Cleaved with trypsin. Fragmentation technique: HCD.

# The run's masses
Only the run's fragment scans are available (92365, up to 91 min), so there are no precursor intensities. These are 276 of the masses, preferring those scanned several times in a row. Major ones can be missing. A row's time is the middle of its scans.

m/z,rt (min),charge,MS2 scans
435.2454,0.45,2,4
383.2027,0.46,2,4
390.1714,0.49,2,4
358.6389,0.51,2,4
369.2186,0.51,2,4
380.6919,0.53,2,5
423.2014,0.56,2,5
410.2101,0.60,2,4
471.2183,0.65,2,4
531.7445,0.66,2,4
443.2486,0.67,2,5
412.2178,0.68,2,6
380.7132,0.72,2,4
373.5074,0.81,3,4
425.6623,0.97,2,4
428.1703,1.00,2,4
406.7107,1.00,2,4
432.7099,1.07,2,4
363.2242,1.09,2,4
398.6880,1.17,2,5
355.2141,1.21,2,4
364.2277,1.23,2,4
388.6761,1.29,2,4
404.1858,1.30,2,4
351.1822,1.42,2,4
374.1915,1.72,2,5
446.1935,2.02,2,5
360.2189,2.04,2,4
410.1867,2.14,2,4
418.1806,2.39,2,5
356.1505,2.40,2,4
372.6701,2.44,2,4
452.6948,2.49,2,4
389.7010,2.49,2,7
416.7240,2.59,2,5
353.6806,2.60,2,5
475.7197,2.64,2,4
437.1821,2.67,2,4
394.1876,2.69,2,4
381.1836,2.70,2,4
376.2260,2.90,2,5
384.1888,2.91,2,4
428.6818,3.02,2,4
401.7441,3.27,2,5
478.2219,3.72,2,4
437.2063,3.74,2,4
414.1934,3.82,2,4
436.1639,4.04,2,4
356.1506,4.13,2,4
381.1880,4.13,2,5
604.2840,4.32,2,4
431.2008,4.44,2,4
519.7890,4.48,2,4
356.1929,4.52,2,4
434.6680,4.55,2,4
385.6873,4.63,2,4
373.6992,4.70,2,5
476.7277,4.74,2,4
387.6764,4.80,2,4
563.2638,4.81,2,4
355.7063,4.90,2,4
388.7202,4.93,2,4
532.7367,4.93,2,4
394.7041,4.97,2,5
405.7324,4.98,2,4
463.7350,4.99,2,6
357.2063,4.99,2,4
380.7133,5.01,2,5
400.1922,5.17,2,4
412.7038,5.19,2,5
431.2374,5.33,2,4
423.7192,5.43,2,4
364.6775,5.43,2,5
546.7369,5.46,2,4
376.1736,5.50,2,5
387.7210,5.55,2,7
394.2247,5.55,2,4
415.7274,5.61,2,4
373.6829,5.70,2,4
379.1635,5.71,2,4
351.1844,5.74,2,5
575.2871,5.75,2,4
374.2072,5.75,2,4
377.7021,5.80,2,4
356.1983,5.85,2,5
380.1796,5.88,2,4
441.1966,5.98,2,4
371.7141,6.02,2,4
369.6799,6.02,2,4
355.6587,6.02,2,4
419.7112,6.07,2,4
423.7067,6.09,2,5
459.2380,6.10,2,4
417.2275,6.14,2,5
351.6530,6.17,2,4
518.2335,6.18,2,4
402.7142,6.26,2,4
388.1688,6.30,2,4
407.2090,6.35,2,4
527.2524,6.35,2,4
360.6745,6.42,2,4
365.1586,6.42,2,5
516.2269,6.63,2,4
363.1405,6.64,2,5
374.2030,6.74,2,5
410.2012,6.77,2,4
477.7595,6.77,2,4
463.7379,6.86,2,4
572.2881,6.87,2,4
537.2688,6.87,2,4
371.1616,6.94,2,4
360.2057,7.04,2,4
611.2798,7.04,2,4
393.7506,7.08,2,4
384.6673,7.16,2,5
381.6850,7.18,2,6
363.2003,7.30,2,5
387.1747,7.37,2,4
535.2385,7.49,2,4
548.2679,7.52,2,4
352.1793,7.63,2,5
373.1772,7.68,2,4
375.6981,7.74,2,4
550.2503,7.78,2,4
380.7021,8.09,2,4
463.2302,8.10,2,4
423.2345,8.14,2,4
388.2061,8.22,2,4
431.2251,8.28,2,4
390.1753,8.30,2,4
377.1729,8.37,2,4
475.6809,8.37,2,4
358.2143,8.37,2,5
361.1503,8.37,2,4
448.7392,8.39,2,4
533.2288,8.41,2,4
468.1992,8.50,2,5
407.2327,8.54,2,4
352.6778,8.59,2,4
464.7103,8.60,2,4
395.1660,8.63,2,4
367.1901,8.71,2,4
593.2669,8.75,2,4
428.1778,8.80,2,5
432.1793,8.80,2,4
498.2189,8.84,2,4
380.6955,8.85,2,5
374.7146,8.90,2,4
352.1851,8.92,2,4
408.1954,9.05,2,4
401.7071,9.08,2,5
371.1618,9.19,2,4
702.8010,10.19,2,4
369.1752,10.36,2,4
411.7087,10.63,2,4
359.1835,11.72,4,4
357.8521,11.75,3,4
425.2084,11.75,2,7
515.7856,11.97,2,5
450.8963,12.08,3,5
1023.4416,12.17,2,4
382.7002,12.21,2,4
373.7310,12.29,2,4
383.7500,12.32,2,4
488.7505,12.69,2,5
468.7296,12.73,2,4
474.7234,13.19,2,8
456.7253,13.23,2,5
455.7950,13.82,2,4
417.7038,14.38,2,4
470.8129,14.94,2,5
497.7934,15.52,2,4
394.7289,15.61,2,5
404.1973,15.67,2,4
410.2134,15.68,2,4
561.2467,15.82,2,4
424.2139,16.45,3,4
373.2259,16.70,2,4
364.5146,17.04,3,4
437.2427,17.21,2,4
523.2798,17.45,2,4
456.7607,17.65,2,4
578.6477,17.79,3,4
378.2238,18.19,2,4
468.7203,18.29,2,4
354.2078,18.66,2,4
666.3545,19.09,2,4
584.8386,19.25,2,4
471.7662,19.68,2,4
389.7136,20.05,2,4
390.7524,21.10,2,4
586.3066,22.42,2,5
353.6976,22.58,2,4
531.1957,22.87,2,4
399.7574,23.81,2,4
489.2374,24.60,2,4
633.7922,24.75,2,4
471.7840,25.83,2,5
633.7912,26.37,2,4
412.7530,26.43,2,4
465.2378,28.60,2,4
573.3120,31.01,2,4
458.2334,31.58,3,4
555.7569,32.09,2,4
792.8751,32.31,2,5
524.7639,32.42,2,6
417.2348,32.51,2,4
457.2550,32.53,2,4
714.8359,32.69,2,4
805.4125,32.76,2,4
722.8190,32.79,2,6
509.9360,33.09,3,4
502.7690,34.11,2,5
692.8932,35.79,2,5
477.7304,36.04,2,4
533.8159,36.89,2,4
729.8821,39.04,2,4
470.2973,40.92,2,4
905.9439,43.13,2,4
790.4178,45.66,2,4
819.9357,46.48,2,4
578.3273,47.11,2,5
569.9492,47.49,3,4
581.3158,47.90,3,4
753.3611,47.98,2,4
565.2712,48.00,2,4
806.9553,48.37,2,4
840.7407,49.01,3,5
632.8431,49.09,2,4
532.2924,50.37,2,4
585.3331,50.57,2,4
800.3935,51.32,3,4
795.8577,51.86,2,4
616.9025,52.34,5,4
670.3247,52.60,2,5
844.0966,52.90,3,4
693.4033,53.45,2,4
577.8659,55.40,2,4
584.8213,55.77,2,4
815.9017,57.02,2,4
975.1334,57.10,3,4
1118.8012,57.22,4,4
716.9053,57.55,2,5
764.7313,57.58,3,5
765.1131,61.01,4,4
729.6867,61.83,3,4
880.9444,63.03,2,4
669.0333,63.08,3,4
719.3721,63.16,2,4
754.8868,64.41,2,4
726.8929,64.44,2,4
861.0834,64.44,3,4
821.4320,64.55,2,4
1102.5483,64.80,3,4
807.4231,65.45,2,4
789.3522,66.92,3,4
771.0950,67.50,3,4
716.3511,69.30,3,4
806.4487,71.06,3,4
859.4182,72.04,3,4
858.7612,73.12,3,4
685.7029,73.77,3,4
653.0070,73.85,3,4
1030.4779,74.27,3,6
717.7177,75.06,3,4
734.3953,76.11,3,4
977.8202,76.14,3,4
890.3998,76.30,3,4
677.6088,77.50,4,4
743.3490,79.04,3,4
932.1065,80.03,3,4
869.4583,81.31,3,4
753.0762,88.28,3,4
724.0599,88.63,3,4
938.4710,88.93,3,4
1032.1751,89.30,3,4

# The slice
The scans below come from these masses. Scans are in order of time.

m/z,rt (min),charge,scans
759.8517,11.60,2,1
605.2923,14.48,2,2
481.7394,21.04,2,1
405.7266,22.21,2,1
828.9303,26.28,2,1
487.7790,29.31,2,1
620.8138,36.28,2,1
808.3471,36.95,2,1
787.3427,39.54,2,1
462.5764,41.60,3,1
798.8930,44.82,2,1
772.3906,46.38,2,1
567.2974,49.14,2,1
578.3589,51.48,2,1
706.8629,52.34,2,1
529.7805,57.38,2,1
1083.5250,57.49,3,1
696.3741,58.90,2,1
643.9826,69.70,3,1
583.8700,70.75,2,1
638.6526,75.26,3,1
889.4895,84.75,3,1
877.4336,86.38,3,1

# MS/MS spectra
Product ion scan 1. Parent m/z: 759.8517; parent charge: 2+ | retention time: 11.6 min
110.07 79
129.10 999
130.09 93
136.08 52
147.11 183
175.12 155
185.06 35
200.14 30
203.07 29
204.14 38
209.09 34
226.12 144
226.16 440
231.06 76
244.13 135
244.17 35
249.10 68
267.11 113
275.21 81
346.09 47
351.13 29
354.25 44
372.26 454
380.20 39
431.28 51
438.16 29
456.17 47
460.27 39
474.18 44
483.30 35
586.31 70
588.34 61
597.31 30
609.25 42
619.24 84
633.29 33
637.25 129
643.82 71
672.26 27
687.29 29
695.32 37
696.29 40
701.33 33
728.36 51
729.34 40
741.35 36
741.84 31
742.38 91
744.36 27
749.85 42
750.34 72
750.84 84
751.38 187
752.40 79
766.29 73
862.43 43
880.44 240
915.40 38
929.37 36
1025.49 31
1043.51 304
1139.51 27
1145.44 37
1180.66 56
Best match: DDDKYEYSEPKK selected as M+2, very likely
Fragment ions:
ion	m/z
y1 +K	147.11
y2 +K	275.21
y3 +P	372.26
y5 +SE	588.34
y7 +EY	880.44
y8 +Y	1043.51
y9^2 +K	586.31
y10^2 +D	643.82
y11^2 +D	701.33
b2 +DD	231.06
b3 +D	346.09
b4 +K	474.18
b5 +Y	637.25
b6 +E	766.29
b7 +Y	929.37
b9 +SE	1145.44
y1-H2O	129.10
y1-NH3	130.09
y3-H2O	354.25
y4-H2O	483.30
y7-H2O	862.43
y8-H2O	1025.49
b4-H2O	456.17
b5-H2O	619.24
a2	203.07
a5	609.25
parent-H2O^2	749.85
parent-NH3^2	750.34
PK internal	226.16
DK internal	244.13
Y immonium	136.08
parent-NH3^2 13C	750.84

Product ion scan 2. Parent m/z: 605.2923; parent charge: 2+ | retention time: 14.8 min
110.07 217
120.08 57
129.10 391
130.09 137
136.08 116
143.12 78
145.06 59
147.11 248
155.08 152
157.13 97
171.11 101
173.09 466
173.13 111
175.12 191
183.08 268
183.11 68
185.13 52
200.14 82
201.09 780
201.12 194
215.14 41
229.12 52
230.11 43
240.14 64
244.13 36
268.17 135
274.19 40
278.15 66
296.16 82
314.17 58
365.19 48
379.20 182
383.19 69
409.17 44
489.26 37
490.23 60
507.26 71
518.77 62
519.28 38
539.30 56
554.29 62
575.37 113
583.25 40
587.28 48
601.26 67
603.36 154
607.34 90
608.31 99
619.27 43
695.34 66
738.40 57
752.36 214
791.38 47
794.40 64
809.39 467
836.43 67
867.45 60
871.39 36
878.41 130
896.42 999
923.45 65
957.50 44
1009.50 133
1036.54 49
Best match: EAISGGSTQTMK, near certain
Fragment ions:
ion	m/z
y1 +K	147.11
y2 +M	278.15
y3 +T	379.20
y4 +Q	507.26
y5 +T	608.31
y6 +S	695.34
y7 +G	752.36
y8 +G	809.39
y9 +S	896.42
y10 +I	1009.50
b2 +EA	201.09
b3 +I	314.17
y1-H2O	129.10
y1-NH3	130.09
y4-NH3	490.23
y8-H2O	791.38
y9-H2O	878.41
b2-H2O	183.08
b3-H2O	296.16
b4-H2O	383.19
a2	173.09
SG internal	145.06
AI-CO internal	157.13
IS-CO internal	173.13
IS-H2O internal	183.11
AI internal	185.13
IS internal	201.12
TQ internal	230.11

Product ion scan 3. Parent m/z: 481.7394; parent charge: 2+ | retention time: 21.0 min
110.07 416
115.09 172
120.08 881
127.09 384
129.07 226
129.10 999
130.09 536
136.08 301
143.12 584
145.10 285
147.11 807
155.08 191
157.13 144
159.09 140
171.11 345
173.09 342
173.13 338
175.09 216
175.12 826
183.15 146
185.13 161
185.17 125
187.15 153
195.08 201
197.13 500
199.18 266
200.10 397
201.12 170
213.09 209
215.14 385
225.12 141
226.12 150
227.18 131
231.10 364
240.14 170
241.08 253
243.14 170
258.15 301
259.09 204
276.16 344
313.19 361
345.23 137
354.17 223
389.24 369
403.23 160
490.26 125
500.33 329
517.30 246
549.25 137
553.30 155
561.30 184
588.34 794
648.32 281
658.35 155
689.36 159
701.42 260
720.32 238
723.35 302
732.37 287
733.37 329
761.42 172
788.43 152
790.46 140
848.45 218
Best match: unidentified

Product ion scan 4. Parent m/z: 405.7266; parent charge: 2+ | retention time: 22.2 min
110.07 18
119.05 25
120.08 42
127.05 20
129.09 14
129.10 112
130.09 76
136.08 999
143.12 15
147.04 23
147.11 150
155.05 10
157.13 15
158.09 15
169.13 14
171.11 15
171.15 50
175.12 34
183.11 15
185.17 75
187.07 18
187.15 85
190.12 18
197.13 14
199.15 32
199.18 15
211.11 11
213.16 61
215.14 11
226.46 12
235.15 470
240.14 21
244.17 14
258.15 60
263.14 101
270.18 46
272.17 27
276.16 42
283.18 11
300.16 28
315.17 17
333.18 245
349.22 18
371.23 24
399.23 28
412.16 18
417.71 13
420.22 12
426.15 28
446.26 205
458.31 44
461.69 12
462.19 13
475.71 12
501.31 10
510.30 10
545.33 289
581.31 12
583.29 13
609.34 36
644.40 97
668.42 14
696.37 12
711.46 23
Best match: no reliable match

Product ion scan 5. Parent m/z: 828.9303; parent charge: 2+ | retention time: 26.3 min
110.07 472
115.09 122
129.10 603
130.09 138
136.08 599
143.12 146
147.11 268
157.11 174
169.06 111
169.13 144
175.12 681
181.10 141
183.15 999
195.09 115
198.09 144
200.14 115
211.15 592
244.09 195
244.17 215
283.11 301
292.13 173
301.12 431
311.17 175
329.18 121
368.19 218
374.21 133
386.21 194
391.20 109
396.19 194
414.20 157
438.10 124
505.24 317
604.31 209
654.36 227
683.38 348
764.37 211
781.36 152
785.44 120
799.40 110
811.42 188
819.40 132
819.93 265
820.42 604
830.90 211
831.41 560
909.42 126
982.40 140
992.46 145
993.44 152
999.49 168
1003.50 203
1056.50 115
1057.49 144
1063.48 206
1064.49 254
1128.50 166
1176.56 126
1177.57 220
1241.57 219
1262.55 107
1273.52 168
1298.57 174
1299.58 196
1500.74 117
Best match: RPITADSALMNPNTR, toss-up
Fragment ions:
ion	m/z
y1 +R	175.12
y9	1003.50
y14	1500.74
b6	654.36
y1-H2O	157.11
parent-H2O^2	819.93
parent-NH3^2	820.42

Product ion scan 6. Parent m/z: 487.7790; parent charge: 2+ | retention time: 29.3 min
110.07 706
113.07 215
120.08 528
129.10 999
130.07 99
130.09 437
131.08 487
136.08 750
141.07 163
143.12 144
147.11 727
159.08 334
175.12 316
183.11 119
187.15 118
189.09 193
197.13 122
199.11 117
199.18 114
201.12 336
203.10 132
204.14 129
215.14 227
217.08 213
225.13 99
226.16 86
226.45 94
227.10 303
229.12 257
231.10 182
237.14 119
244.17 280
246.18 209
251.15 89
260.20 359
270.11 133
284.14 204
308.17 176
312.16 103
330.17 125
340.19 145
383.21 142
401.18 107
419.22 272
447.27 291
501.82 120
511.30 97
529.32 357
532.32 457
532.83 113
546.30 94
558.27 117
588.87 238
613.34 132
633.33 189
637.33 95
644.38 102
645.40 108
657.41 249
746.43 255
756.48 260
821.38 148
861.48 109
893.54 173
Best match: LDTLLSQGK, near certain
Fragment ions:
ion	m/z
y1 +K	147.11
y2 +G	204.14
y4 +SQ	419.22
y5 +L	532.32
y6 +L	645.40
y7 +T	746.43
y8 +D	861.48
b2 +LD	229.12
b3 +T	330.17
y1-H2O	129.10
y1-NH3	130.09
b3-H2O	312.16
a2	201.12

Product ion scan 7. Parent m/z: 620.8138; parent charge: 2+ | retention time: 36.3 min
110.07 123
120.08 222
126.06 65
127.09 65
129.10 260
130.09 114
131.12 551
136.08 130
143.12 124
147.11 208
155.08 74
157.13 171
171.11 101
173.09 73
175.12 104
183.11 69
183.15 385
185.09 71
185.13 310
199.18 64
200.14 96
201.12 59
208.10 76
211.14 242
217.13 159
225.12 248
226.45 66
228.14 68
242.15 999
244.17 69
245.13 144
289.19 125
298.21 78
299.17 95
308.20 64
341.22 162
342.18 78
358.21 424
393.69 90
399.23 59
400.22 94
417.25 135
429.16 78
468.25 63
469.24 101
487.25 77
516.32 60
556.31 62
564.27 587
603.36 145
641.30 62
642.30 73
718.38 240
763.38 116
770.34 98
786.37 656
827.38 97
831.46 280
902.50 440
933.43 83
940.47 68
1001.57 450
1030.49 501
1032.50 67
Best match: LPPFPSDEPGGK, near certain
Fragment ions:
ion	m/z
y1 +K	147.11
y4 +PGG	358.21
y5 +E	487.25
y8 +PSD	786.37
y8^2	393.69
y9 +F	933.43
y10 +P	1030.49
y11^2 +P	564.27
b2 +LP	211.14
b3 +P	308.20
y1-H2O	129.10
y1-NH3	130.09
y5-H2O	469.24
a2	183.15
PPF internal	342.18
PSDE internal	429.16
PPFPSD internal	641.30
F immonium	120.08

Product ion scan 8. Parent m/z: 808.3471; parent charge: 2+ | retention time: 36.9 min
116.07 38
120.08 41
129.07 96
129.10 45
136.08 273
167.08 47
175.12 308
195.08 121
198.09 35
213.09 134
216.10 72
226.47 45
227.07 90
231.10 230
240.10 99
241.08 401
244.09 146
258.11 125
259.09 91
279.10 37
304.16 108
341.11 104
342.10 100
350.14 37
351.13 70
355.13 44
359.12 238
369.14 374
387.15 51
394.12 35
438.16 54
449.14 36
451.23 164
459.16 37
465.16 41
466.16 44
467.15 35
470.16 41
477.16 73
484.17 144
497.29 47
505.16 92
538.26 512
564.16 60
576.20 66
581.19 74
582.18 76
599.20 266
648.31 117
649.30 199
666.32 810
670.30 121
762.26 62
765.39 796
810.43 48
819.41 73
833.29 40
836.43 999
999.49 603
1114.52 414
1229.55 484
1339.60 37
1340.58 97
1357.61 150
Best match: EEQDDYAVQSFER, near certain
Fragment ions:
ion	m/z
y1 +R	175.12
y2 +E	304.16
y3 +F	451.23
y4 +S	538.26
y5 +Q	666.32
y6 +V	765.39
y7 +A	836.43
y8 +Y	999.49
y9 +D	1114.52
y10 +D	1229.55
y11 +Q	1357.61
b2 +EE	259.09
b3 +Q	387.15
y5-H2O	648.31
y5-NH3	649.30
y7-NH3	819.41
y11-H2O	1339.60
y11-NH3	1340.58
y11-H2O^2	670.30
b2-H2O	241.08
b3-H2O	369.14
b4-H2O	484.17
b5-H2O	599.20
b6-H2O	762.26
b7-H2O	833.29
a2	231.10
QS-H2O internal	198.09
QS internal	216.10
EQ-H2O internal	240.10
QD internal	244.09
EQ internal	258.11
DY internal	279.10
DYA internal	350.14
QDD internal	359.12
DDY internal	394.12
DDYA internal	465.16
F immonium	120.08
Y immonium	136.08

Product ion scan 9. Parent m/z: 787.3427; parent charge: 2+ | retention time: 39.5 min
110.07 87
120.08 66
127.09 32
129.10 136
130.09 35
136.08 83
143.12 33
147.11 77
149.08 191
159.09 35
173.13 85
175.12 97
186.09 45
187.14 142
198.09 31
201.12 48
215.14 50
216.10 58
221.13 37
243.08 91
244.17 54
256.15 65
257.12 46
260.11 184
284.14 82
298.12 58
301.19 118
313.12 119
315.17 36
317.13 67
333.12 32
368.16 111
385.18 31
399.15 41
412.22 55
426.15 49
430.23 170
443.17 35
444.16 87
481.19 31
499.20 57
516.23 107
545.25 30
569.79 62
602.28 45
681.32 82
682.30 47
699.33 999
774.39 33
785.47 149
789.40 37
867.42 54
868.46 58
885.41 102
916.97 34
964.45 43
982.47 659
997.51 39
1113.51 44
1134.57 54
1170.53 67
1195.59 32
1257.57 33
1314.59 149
Best match: MQGSGMPWPGDEGPK, near certain
Fragment ions:
ion	m/z
y1 +K	147.11
y2 +P	244.17
y3 +G	301.19
y4 +E	430.23
y5 +D	545.25
y6 +G	602.28
y7 +P	699.33
y8 +W	885.41
y9 +P	982.47
y10 +M	1113.51
y11 +G	1170.53
y12 +S	1257.57
y13 +G	1314.59
b2 +MQ	260.11
b3 +G	317.13
y1-H2O	129.10
y1-NH3	130.09
y4-H2O	412.22
y7-H2O	681.32
y7-NH3	682.30
y9-H2O	964.45
b2-NH3	243.08
b5-H2O	443.17
b5-NH3	444.16
QG internal	186.09
PW-CO internal	256.15
PW internal	284.14
GSGM internal	333.12
PGDE internal	399.15
W immonium	159.09

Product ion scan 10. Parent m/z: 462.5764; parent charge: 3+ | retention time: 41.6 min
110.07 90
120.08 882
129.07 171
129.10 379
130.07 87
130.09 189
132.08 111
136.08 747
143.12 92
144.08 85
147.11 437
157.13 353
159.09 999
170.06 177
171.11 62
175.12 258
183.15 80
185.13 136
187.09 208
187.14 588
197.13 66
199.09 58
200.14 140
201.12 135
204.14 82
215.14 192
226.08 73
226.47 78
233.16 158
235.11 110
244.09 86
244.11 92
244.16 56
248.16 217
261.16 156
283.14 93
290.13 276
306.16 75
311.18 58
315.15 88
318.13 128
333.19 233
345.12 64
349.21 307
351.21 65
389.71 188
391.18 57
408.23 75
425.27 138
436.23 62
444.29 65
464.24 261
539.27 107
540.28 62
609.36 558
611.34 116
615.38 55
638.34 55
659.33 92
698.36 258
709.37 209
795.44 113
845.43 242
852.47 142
Best match: ALENLFSADHIR, near certain
Fragment ions:
ion	m/z
y1 +R	175.12
y3 +HI	425.27
y4 +D	540.28
y5 +A	611.34
y5^2	306.16
y6 +S	698.36
y7 +F	845.43
b2 +AL	185.13
a2	157.13
H immonium	110.07
F immonium	120.08

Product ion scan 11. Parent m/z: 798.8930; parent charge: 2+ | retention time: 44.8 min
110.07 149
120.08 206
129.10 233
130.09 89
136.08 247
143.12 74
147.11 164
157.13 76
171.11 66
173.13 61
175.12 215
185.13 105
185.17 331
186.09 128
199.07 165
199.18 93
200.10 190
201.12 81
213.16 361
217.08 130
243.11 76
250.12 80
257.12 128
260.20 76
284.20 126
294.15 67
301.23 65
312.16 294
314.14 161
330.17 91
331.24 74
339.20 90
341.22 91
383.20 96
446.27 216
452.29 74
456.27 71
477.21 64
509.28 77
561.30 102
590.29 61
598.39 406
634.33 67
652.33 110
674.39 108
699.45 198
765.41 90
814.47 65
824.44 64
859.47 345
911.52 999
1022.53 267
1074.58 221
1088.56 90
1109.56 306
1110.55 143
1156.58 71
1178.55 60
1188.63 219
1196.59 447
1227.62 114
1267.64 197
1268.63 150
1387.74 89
Best match: ESLASSYGQLDTGLR, near certain
Fragment ions:
ion	m/z
y1 +R	175.12
y4 +TGL	446.27
y5 +D	561.30
y6 +L	674.39
y8 +GQ	859.47
y9 +Y	1022.53
y10 +S	1109.56
y11 +S	1196.59
y12 +A	1267.64
y12^2	634.33
b2 +ES	217.08
b3 +L	330.17
y11-NH3^2	590.29
b2-H2O	199.07
b3-H2O	312.16
b4-H2O	383.20
Y immonium	136.08

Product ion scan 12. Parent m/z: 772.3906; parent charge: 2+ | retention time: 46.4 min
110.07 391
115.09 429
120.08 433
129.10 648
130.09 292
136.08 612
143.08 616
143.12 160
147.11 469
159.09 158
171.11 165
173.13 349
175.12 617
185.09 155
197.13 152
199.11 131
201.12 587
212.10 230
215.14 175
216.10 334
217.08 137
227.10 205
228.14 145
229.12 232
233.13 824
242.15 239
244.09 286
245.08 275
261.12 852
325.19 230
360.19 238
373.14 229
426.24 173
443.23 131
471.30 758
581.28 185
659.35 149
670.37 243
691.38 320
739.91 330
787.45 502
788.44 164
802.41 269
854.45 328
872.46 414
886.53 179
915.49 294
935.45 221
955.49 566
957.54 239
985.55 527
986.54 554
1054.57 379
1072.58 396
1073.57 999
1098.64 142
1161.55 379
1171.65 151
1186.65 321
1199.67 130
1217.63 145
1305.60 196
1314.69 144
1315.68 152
Best match: DEQVDAVSLANQVR, very likely
Fragment ions:
ion	m/z
y1 +R	175.12
y7	787.45
y8 +V	886.53
y9 +A	957.54
y10 +D	1072.58
y11 +V	1171.65
b2 +DE	245.08
b3 +Q	373.14
y10-H2O	1054.57
a2	217.08
Apparently also in the isolation window: VEPYVTYGYPNLK [z=2] - y1 147.11, b2 229.12, y4 471.30, y6 691.38, y7 854.45, y8 955.49, y10 1217.63, y11 1314.69

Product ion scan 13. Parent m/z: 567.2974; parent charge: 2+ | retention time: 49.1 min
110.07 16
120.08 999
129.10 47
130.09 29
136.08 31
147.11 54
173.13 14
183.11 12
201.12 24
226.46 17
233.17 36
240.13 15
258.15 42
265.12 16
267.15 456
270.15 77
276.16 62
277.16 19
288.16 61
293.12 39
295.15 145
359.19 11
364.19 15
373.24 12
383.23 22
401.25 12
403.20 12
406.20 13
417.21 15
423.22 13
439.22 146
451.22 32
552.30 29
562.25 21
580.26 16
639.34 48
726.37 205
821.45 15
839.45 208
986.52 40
Best match: FFISSIYEK, near certain
Fragment ions:
ion	m/z
y1 +K	147.11
y2 +E	276.16
y3 +Y	439.22
y4 +I	552.30
y5 +S	639.34
y6 +S	726.37
y7 +I	839.45
y8 +F	986.52
b2 +FF	295.15
y1-H2O	129.10
y1-NH3	130.09
y2-H2O	258.15
y7-H2O	821.45
a2	267.15
IS-CO internal	173.13
IS-H2O internal	183.11
IS internal	201.12
YE-CO internal	265.12
ISS-H2O internal	270.15
IY internal	277.16
ISS internal	288.16
YE internal	293.12
SIY internal	364.19
IYE internal	406.20
SSIY internal	451.22
F immonium	120.08
Y immonium	136.08

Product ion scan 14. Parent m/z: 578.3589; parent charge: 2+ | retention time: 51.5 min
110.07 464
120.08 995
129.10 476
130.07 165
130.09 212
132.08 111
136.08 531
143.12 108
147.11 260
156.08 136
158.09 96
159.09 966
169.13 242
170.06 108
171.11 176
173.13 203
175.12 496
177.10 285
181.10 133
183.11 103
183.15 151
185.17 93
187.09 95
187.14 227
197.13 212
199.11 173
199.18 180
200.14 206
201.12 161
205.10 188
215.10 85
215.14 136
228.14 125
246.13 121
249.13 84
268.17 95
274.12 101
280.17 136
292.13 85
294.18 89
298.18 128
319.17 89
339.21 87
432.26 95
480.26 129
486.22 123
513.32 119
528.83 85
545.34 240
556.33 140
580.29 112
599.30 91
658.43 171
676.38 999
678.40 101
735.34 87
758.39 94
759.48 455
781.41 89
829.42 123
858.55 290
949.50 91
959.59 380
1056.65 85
Best match: VPTVTILISGR, near certain
Fragment ions:
ion	m/z
y1 +R	175.12
y3 +SG	319.17
y4 +I	432.26
y5 +L	545.34
y6 +I	658.43
y7 +T	759.48
y8 +V	858.55
y9 +T	959.59
y10 +P	1056.65
y10^2	528.83
b2 +VP	197.13
b3 +T	298.18
y1-NH3	158.09
b3-H2O	280.17
a2	169.13

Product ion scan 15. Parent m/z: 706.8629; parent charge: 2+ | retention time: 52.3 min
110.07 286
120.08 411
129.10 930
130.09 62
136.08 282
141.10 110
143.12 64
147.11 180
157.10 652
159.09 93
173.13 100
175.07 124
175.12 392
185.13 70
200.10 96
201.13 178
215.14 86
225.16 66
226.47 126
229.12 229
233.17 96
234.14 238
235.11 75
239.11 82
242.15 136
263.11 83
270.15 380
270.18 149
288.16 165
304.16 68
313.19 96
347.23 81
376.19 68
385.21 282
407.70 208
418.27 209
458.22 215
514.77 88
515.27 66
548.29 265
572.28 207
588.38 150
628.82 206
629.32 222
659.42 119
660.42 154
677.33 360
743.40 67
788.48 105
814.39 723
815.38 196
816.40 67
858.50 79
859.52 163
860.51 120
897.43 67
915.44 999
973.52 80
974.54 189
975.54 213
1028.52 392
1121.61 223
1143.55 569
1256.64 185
Best match: GVLDITHEMLER, near certain
Fragment ions:
ion	m/z
y1 +R	175.12
y2 +E	304.16
y4 +ML	548.29
y5 +E	677.33
y6 +H	814.39
y6^2	407.70
y7 +T	915.44
y7^2	458.22
y8 +I	1028.52
y8^2	514.77
y9 +D	1143.55
y9^2	572.28
y10 +L	1256.64
y10^2	628.82
b2 +GV	157.10
b3 +L	270.18
b4 +D	385.21
y7-H2O	897.43
a2	129.10
LD-CO internal	201.13
IT internal	215.14
LD internal	229.12
TH internal	239.11
H immonium	110.07
y10^2 13C	629.32

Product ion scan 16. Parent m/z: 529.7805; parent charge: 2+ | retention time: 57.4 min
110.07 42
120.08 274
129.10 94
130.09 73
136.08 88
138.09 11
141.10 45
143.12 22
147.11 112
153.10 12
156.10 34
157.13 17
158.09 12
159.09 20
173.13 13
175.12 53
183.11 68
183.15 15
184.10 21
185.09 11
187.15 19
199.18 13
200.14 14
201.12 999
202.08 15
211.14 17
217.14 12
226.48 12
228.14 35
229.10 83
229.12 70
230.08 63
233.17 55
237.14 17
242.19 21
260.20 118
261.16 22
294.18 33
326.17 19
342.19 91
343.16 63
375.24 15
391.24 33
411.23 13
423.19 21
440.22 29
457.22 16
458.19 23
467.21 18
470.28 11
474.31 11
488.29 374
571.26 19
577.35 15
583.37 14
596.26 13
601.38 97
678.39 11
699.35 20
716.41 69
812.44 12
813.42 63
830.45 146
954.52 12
Best match: DLNDLPMLK, near certain
Fragment ions:
ion	m/z
y1 +K	147.11
y2 +L	260.20
y3 +M	391.24
y4 +P	488.29
y5 +L	601.38
y6 +D	716.41
y7 +N	830.45
b2 +DL	229.12
b3 +N	343.16
b4 +D	458.19
y1-H2O	129.10
y1-NH3	130.09
y2-H2O	242.19
y4-H2O	470.28
y7-H2O	812.44
y7-NH3	813.42
a2	201.12
LP-CO internal	183.15
LN-CO internal	200.14
ND-CO internal	202.08
LP internal	211.14
LN internal	228.14
PM internal	229.10
ND internal	230.08
DLP internal	326.17
LPM internal	342.19
NDLP internal	440.22
DLPM internal	457.22

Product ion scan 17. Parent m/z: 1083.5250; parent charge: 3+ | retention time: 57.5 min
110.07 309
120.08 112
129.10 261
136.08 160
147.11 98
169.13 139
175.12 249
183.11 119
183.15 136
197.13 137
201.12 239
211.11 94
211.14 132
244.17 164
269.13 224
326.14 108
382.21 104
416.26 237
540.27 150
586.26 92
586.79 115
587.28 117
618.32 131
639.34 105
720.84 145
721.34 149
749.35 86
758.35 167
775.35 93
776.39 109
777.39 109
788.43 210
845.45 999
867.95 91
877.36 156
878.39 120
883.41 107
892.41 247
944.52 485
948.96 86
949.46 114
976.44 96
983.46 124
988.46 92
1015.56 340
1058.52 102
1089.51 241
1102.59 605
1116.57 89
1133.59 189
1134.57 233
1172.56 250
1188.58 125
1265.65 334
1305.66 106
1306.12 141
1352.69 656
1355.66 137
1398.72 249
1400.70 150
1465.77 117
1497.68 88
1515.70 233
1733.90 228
Best match: EVDPVVHNMLHEDPGNISYSAVGGLSDQIR, near certain
Fragment ions:
ion	m/z
y1 +R	175.12
y3 +QI	416.26
y5 +SD	618.32
y7 +GL	788.43
y8 +G	845.45
y9 +V	944.52
y10 +A	1015.56
y11 +S	1102.59
y12 +Y	1265.65
y13 +S	1352.69
y14 +I	1465.77
y17 +PGN	1733.90
b5	540.27
b6 +V	639.34
b10	1134.57
b13 +HED	1515.70
b13^2	758.35
b16^2 +PGN	892.41
b17^2 +I	948.96
b2-H2O	211.11
b3-H2O	326.14
b10-H2O	1116.57
b13-H2O	1497.68
b13-H2O^2	749.35
b16-H2O^2	883.41
b18-H2O^2	983.46
a2	201.12
PV-CO internal	169.13
PV internal	197.13
PGN internal	269.13
PGNI internal	382.21
H immonium	110.07
Y immonium	136.08
b17^2 13C	949.46

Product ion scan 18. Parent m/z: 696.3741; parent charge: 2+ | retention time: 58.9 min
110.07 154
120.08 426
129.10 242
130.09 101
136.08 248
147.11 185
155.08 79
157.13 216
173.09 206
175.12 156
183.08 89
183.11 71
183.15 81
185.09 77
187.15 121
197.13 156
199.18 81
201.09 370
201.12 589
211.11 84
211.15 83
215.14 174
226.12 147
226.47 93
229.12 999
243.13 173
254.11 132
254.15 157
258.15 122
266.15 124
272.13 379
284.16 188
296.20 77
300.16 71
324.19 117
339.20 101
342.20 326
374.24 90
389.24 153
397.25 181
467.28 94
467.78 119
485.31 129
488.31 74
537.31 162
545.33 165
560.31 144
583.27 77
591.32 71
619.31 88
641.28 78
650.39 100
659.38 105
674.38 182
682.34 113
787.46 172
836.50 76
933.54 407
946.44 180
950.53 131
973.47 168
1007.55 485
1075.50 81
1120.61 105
Best match: EAAIGYLEGVIEK, near certain
Fragment ions:
ion	m/z
y1 +K	147.11
y3 +IE	389.24
y4 +V	488.31
y5 +G	545.33
y6 +E	674.38
y7 +L	787.46
y8 +Y	950.53
y9 +G	1007.55
y10 +I	1120.61
b2 +EA	201.09
b3 +A	272.13
y1-H2O	129.10
y1-NH3	130.09
y2-H2O	258.15
b2-H2O	183.08
b3-H2O	254.11
a2	173.09
LEG internal	300.16
VIE-H2O internal	324.19
VIE internal	342.20
Y immonium	136.08

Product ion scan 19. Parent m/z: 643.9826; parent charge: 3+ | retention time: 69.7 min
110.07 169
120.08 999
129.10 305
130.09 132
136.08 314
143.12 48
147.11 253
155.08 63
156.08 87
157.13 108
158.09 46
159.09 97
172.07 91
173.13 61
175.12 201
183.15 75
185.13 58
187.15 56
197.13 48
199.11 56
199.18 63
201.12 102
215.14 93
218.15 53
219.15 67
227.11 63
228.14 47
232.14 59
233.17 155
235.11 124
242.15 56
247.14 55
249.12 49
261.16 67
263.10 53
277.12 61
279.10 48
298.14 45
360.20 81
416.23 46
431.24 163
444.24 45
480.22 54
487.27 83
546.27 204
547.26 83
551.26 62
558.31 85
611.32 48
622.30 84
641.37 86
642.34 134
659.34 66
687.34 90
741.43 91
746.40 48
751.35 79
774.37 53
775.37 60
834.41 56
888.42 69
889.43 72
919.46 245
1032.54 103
Best match: ERELIYDLFEAATGM[Oxidation]R, near certain
Fragment ions:
ion	m/z
y1 +R	175.12
y4 +TGM[Oxidation]	480.22
y5 +A	551.26
y6 +A	622.30
y7 +E	751.35
b5	641.37
b7 +YD	919.46
b8 +L	1032.54
y1-NH3	158.09
y4-CH4SO	416.23
y5-CH4SO	487.27
y6-CH4SO	558.31
y8-CH4SO	834.41
F immonium	120.08
Y immonium	136.08

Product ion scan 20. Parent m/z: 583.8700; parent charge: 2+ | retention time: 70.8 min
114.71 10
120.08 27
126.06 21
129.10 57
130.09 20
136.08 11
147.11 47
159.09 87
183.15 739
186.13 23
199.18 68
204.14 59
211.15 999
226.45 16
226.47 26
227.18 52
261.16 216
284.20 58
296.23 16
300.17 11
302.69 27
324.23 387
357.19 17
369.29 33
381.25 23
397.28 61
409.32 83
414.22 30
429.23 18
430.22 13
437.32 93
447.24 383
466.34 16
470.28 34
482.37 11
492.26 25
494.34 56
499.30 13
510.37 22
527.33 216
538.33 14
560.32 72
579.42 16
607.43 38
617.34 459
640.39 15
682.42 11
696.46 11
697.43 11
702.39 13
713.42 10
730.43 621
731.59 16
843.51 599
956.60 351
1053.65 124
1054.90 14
Best match: IPLILGIWGGK, near certain
Fragment ions:
ion	m/z
y1 +K	147.11
y2 +G	204.14
y3 +G	261.16
y4 +W	447.24
y5 +I	560.32
y6 +G	617.34
y7 +L	730.43
y8 +I	843.51
y9 +L	956.60
y10 +P	1053.65
y10^2	527.33
b2 +IP	211.15
b3 +L	324.23
b4 +I	437.32
b6 +LG	607.43
y1-H2O	129.10
y1-NH3	130.09
y2-H2O	186.13
y4-H2O	429.23
a2	183.15
a3	296.23
a4	409.32
LI-CO internal	199.18
LI internal	227.18
ILG internal	284.20
GIW internal	357.19
LILG internal	397.28
GIWG internal	414.22
LGIW internal	470.28
PLILG internal	494.34
W immonium	159.09

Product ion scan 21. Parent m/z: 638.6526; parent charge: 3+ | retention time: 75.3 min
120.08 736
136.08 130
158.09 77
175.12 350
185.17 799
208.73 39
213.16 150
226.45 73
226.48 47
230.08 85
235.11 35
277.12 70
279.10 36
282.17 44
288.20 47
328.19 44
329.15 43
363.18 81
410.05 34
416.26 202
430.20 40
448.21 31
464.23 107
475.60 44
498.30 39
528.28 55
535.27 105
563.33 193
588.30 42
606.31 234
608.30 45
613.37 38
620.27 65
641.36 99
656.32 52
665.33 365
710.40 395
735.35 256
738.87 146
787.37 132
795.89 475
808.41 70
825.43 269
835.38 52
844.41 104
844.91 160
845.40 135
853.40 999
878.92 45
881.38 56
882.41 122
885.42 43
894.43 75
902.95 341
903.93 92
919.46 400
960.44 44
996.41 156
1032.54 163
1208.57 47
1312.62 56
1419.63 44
Compared with scan 19, this peptide measures about 15.99 Da lighter. Recurring here: that scan's b5, b7, b8 and y1. Moved by the same mass: that scan's y4 to 464.23, y5 to 535.27, y6 to 606.31, y7 to 735.35.
Best match: ERELIYDLFEAATGMR, near certain
Fragment ions:
ion	m/z
y1 +R	175.12
y3 +GM	363.18
y4 +T	464.23
y5 +A	535.27
y6 +A	606.31
y7 +E	735.35
y8 +F	882.41
b4	528.28
b5 +I	641.36
b7 +YD	919.46
b8 +L	1032.54
y1-NH3	158.09
y6-H2O	588.30
b14-H2O^2	795.89
a5	613.37
F immonium	120.08
Y immonium	136.08

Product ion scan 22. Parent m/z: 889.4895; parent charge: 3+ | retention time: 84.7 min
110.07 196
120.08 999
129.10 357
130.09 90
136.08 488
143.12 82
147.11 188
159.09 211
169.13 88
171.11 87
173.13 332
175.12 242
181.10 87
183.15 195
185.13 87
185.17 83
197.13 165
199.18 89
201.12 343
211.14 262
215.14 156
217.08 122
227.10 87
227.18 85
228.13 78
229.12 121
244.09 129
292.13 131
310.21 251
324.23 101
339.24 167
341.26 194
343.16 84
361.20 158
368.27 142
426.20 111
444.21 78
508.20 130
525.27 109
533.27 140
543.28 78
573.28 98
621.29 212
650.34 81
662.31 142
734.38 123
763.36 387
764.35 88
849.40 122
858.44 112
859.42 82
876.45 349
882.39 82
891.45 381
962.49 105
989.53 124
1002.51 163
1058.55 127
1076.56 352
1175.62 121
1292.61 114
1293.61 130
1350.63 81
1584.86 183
Best match: TVGDAVVPLVMPFVEANILKPDWR, very likely
Fragment ions:
ion	m/z
y1 +R	175.12
y2 +W	361.20
y4 +PD	573.28
y13	1584.86
b2 +TV	201.12
b5 +GDA	444.21
b6 +V	543.28
b5-H2O	426.20
b6-H2O	525.27
a2	173.13
GDA internal	244.09
VPL internal	310.21
VGDA internal	343.16
F immonium	120.08
W immonium	159.09

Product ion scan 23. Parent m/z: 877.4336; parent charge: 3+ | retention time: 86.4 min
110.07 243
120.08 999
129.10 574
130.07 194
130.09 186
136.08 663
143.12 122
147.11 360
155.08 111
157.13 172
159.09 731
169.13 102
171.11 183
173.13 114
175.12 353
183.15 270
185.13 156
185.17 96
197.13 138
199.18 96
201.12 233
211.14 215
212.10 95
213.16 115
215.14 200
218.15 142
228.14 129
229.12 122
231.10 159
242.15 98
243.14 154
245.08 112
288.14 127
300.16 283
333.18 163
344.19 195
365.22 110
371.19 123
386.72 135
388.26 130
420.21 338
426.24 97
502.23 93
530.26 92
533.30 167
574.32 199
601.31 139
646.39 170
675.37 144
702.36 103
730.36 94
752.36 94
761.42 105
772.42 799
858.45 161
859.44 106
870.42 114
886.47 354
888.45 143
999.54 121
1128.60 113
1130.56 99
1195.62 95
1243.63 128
Best match: LADAMVTWIEAWDELNPTGEGLAK, near certain
Fragment ions:
ion	m/z
y1 +K	147.11
y2 +A	218.15
y4 +GL	388.26
y6 +GE	574.32
y7 +T	675.37
y8 +P	772.42
y8^2	386.72
y9 +N	886.47
y10 +L	999.54
y11 +E	1128.60
y12 +D	1243.63
b2 +LA	185.13
b3 +D	300.16
b4 +A	371.19
b5 +M	502.23
b6 +V	601.31
b7 +T	702.36
b8 +W	888.45
b10 +IE	1130.56
y1-H2O	129.10
y1-NH3	130.09
y2-NH3	201.12
b8-H2O	870.42
a2	157.13
GL-CO internal	143.12
GL internal	171.11
NP internal	212.10
IE-CO internal	215.14
LN internal	228.14
GLA internal	242.15
IE internal	243.14
DE internal	245.08
TW internal	288.14
LNPT internal	426.24
TWIE internal	530.26
W immonium	159.09

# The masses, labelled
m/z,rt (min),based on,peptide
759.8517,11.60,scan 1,DDDKYEYSEPKK selected as M+2
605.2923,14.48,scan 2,EAISGGSTQTMK
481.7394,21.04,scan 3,no label
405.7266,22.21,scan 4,no label
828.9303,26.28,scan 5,RPITADSALMNPNTR (uncertain)
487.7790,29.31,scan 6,LDTLLSQGK
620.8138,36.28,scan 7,LPPFPSDEPGGK
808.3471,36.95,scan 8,EEQDDYAVQSFER
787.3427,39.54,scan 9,MQGSGMPWPGDEGPK
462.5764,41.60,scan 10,ALENLFSADHIR
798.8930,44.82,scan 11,ESLASSYGQLDTGLR
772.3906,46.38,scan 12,DEQVDAVSLANQVR
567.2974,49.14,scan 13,FFISSIYEK
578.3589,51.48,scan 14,VPTVTILISGR
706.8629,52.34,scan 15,GVLDITHEMLER
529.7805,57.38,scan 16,DLNDLPMLK
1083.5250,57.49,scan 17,EVDPVVHNMLHEDPGNISYSAVGGLSDQIR
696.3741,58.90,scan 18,EAAIGYLEGVIEK
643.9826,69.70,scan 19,ERELIYDLFEAATGM[Oxidation]R
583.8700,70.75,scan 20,IPLILGIWGGK
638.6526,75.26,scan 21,ERELIYDLFEAATGMR
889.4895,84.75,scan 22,TVGDAVVPLVMPFVEANILKPDWR
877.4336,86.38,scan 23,LADAMVTWIEAWDELNPTGEGLAK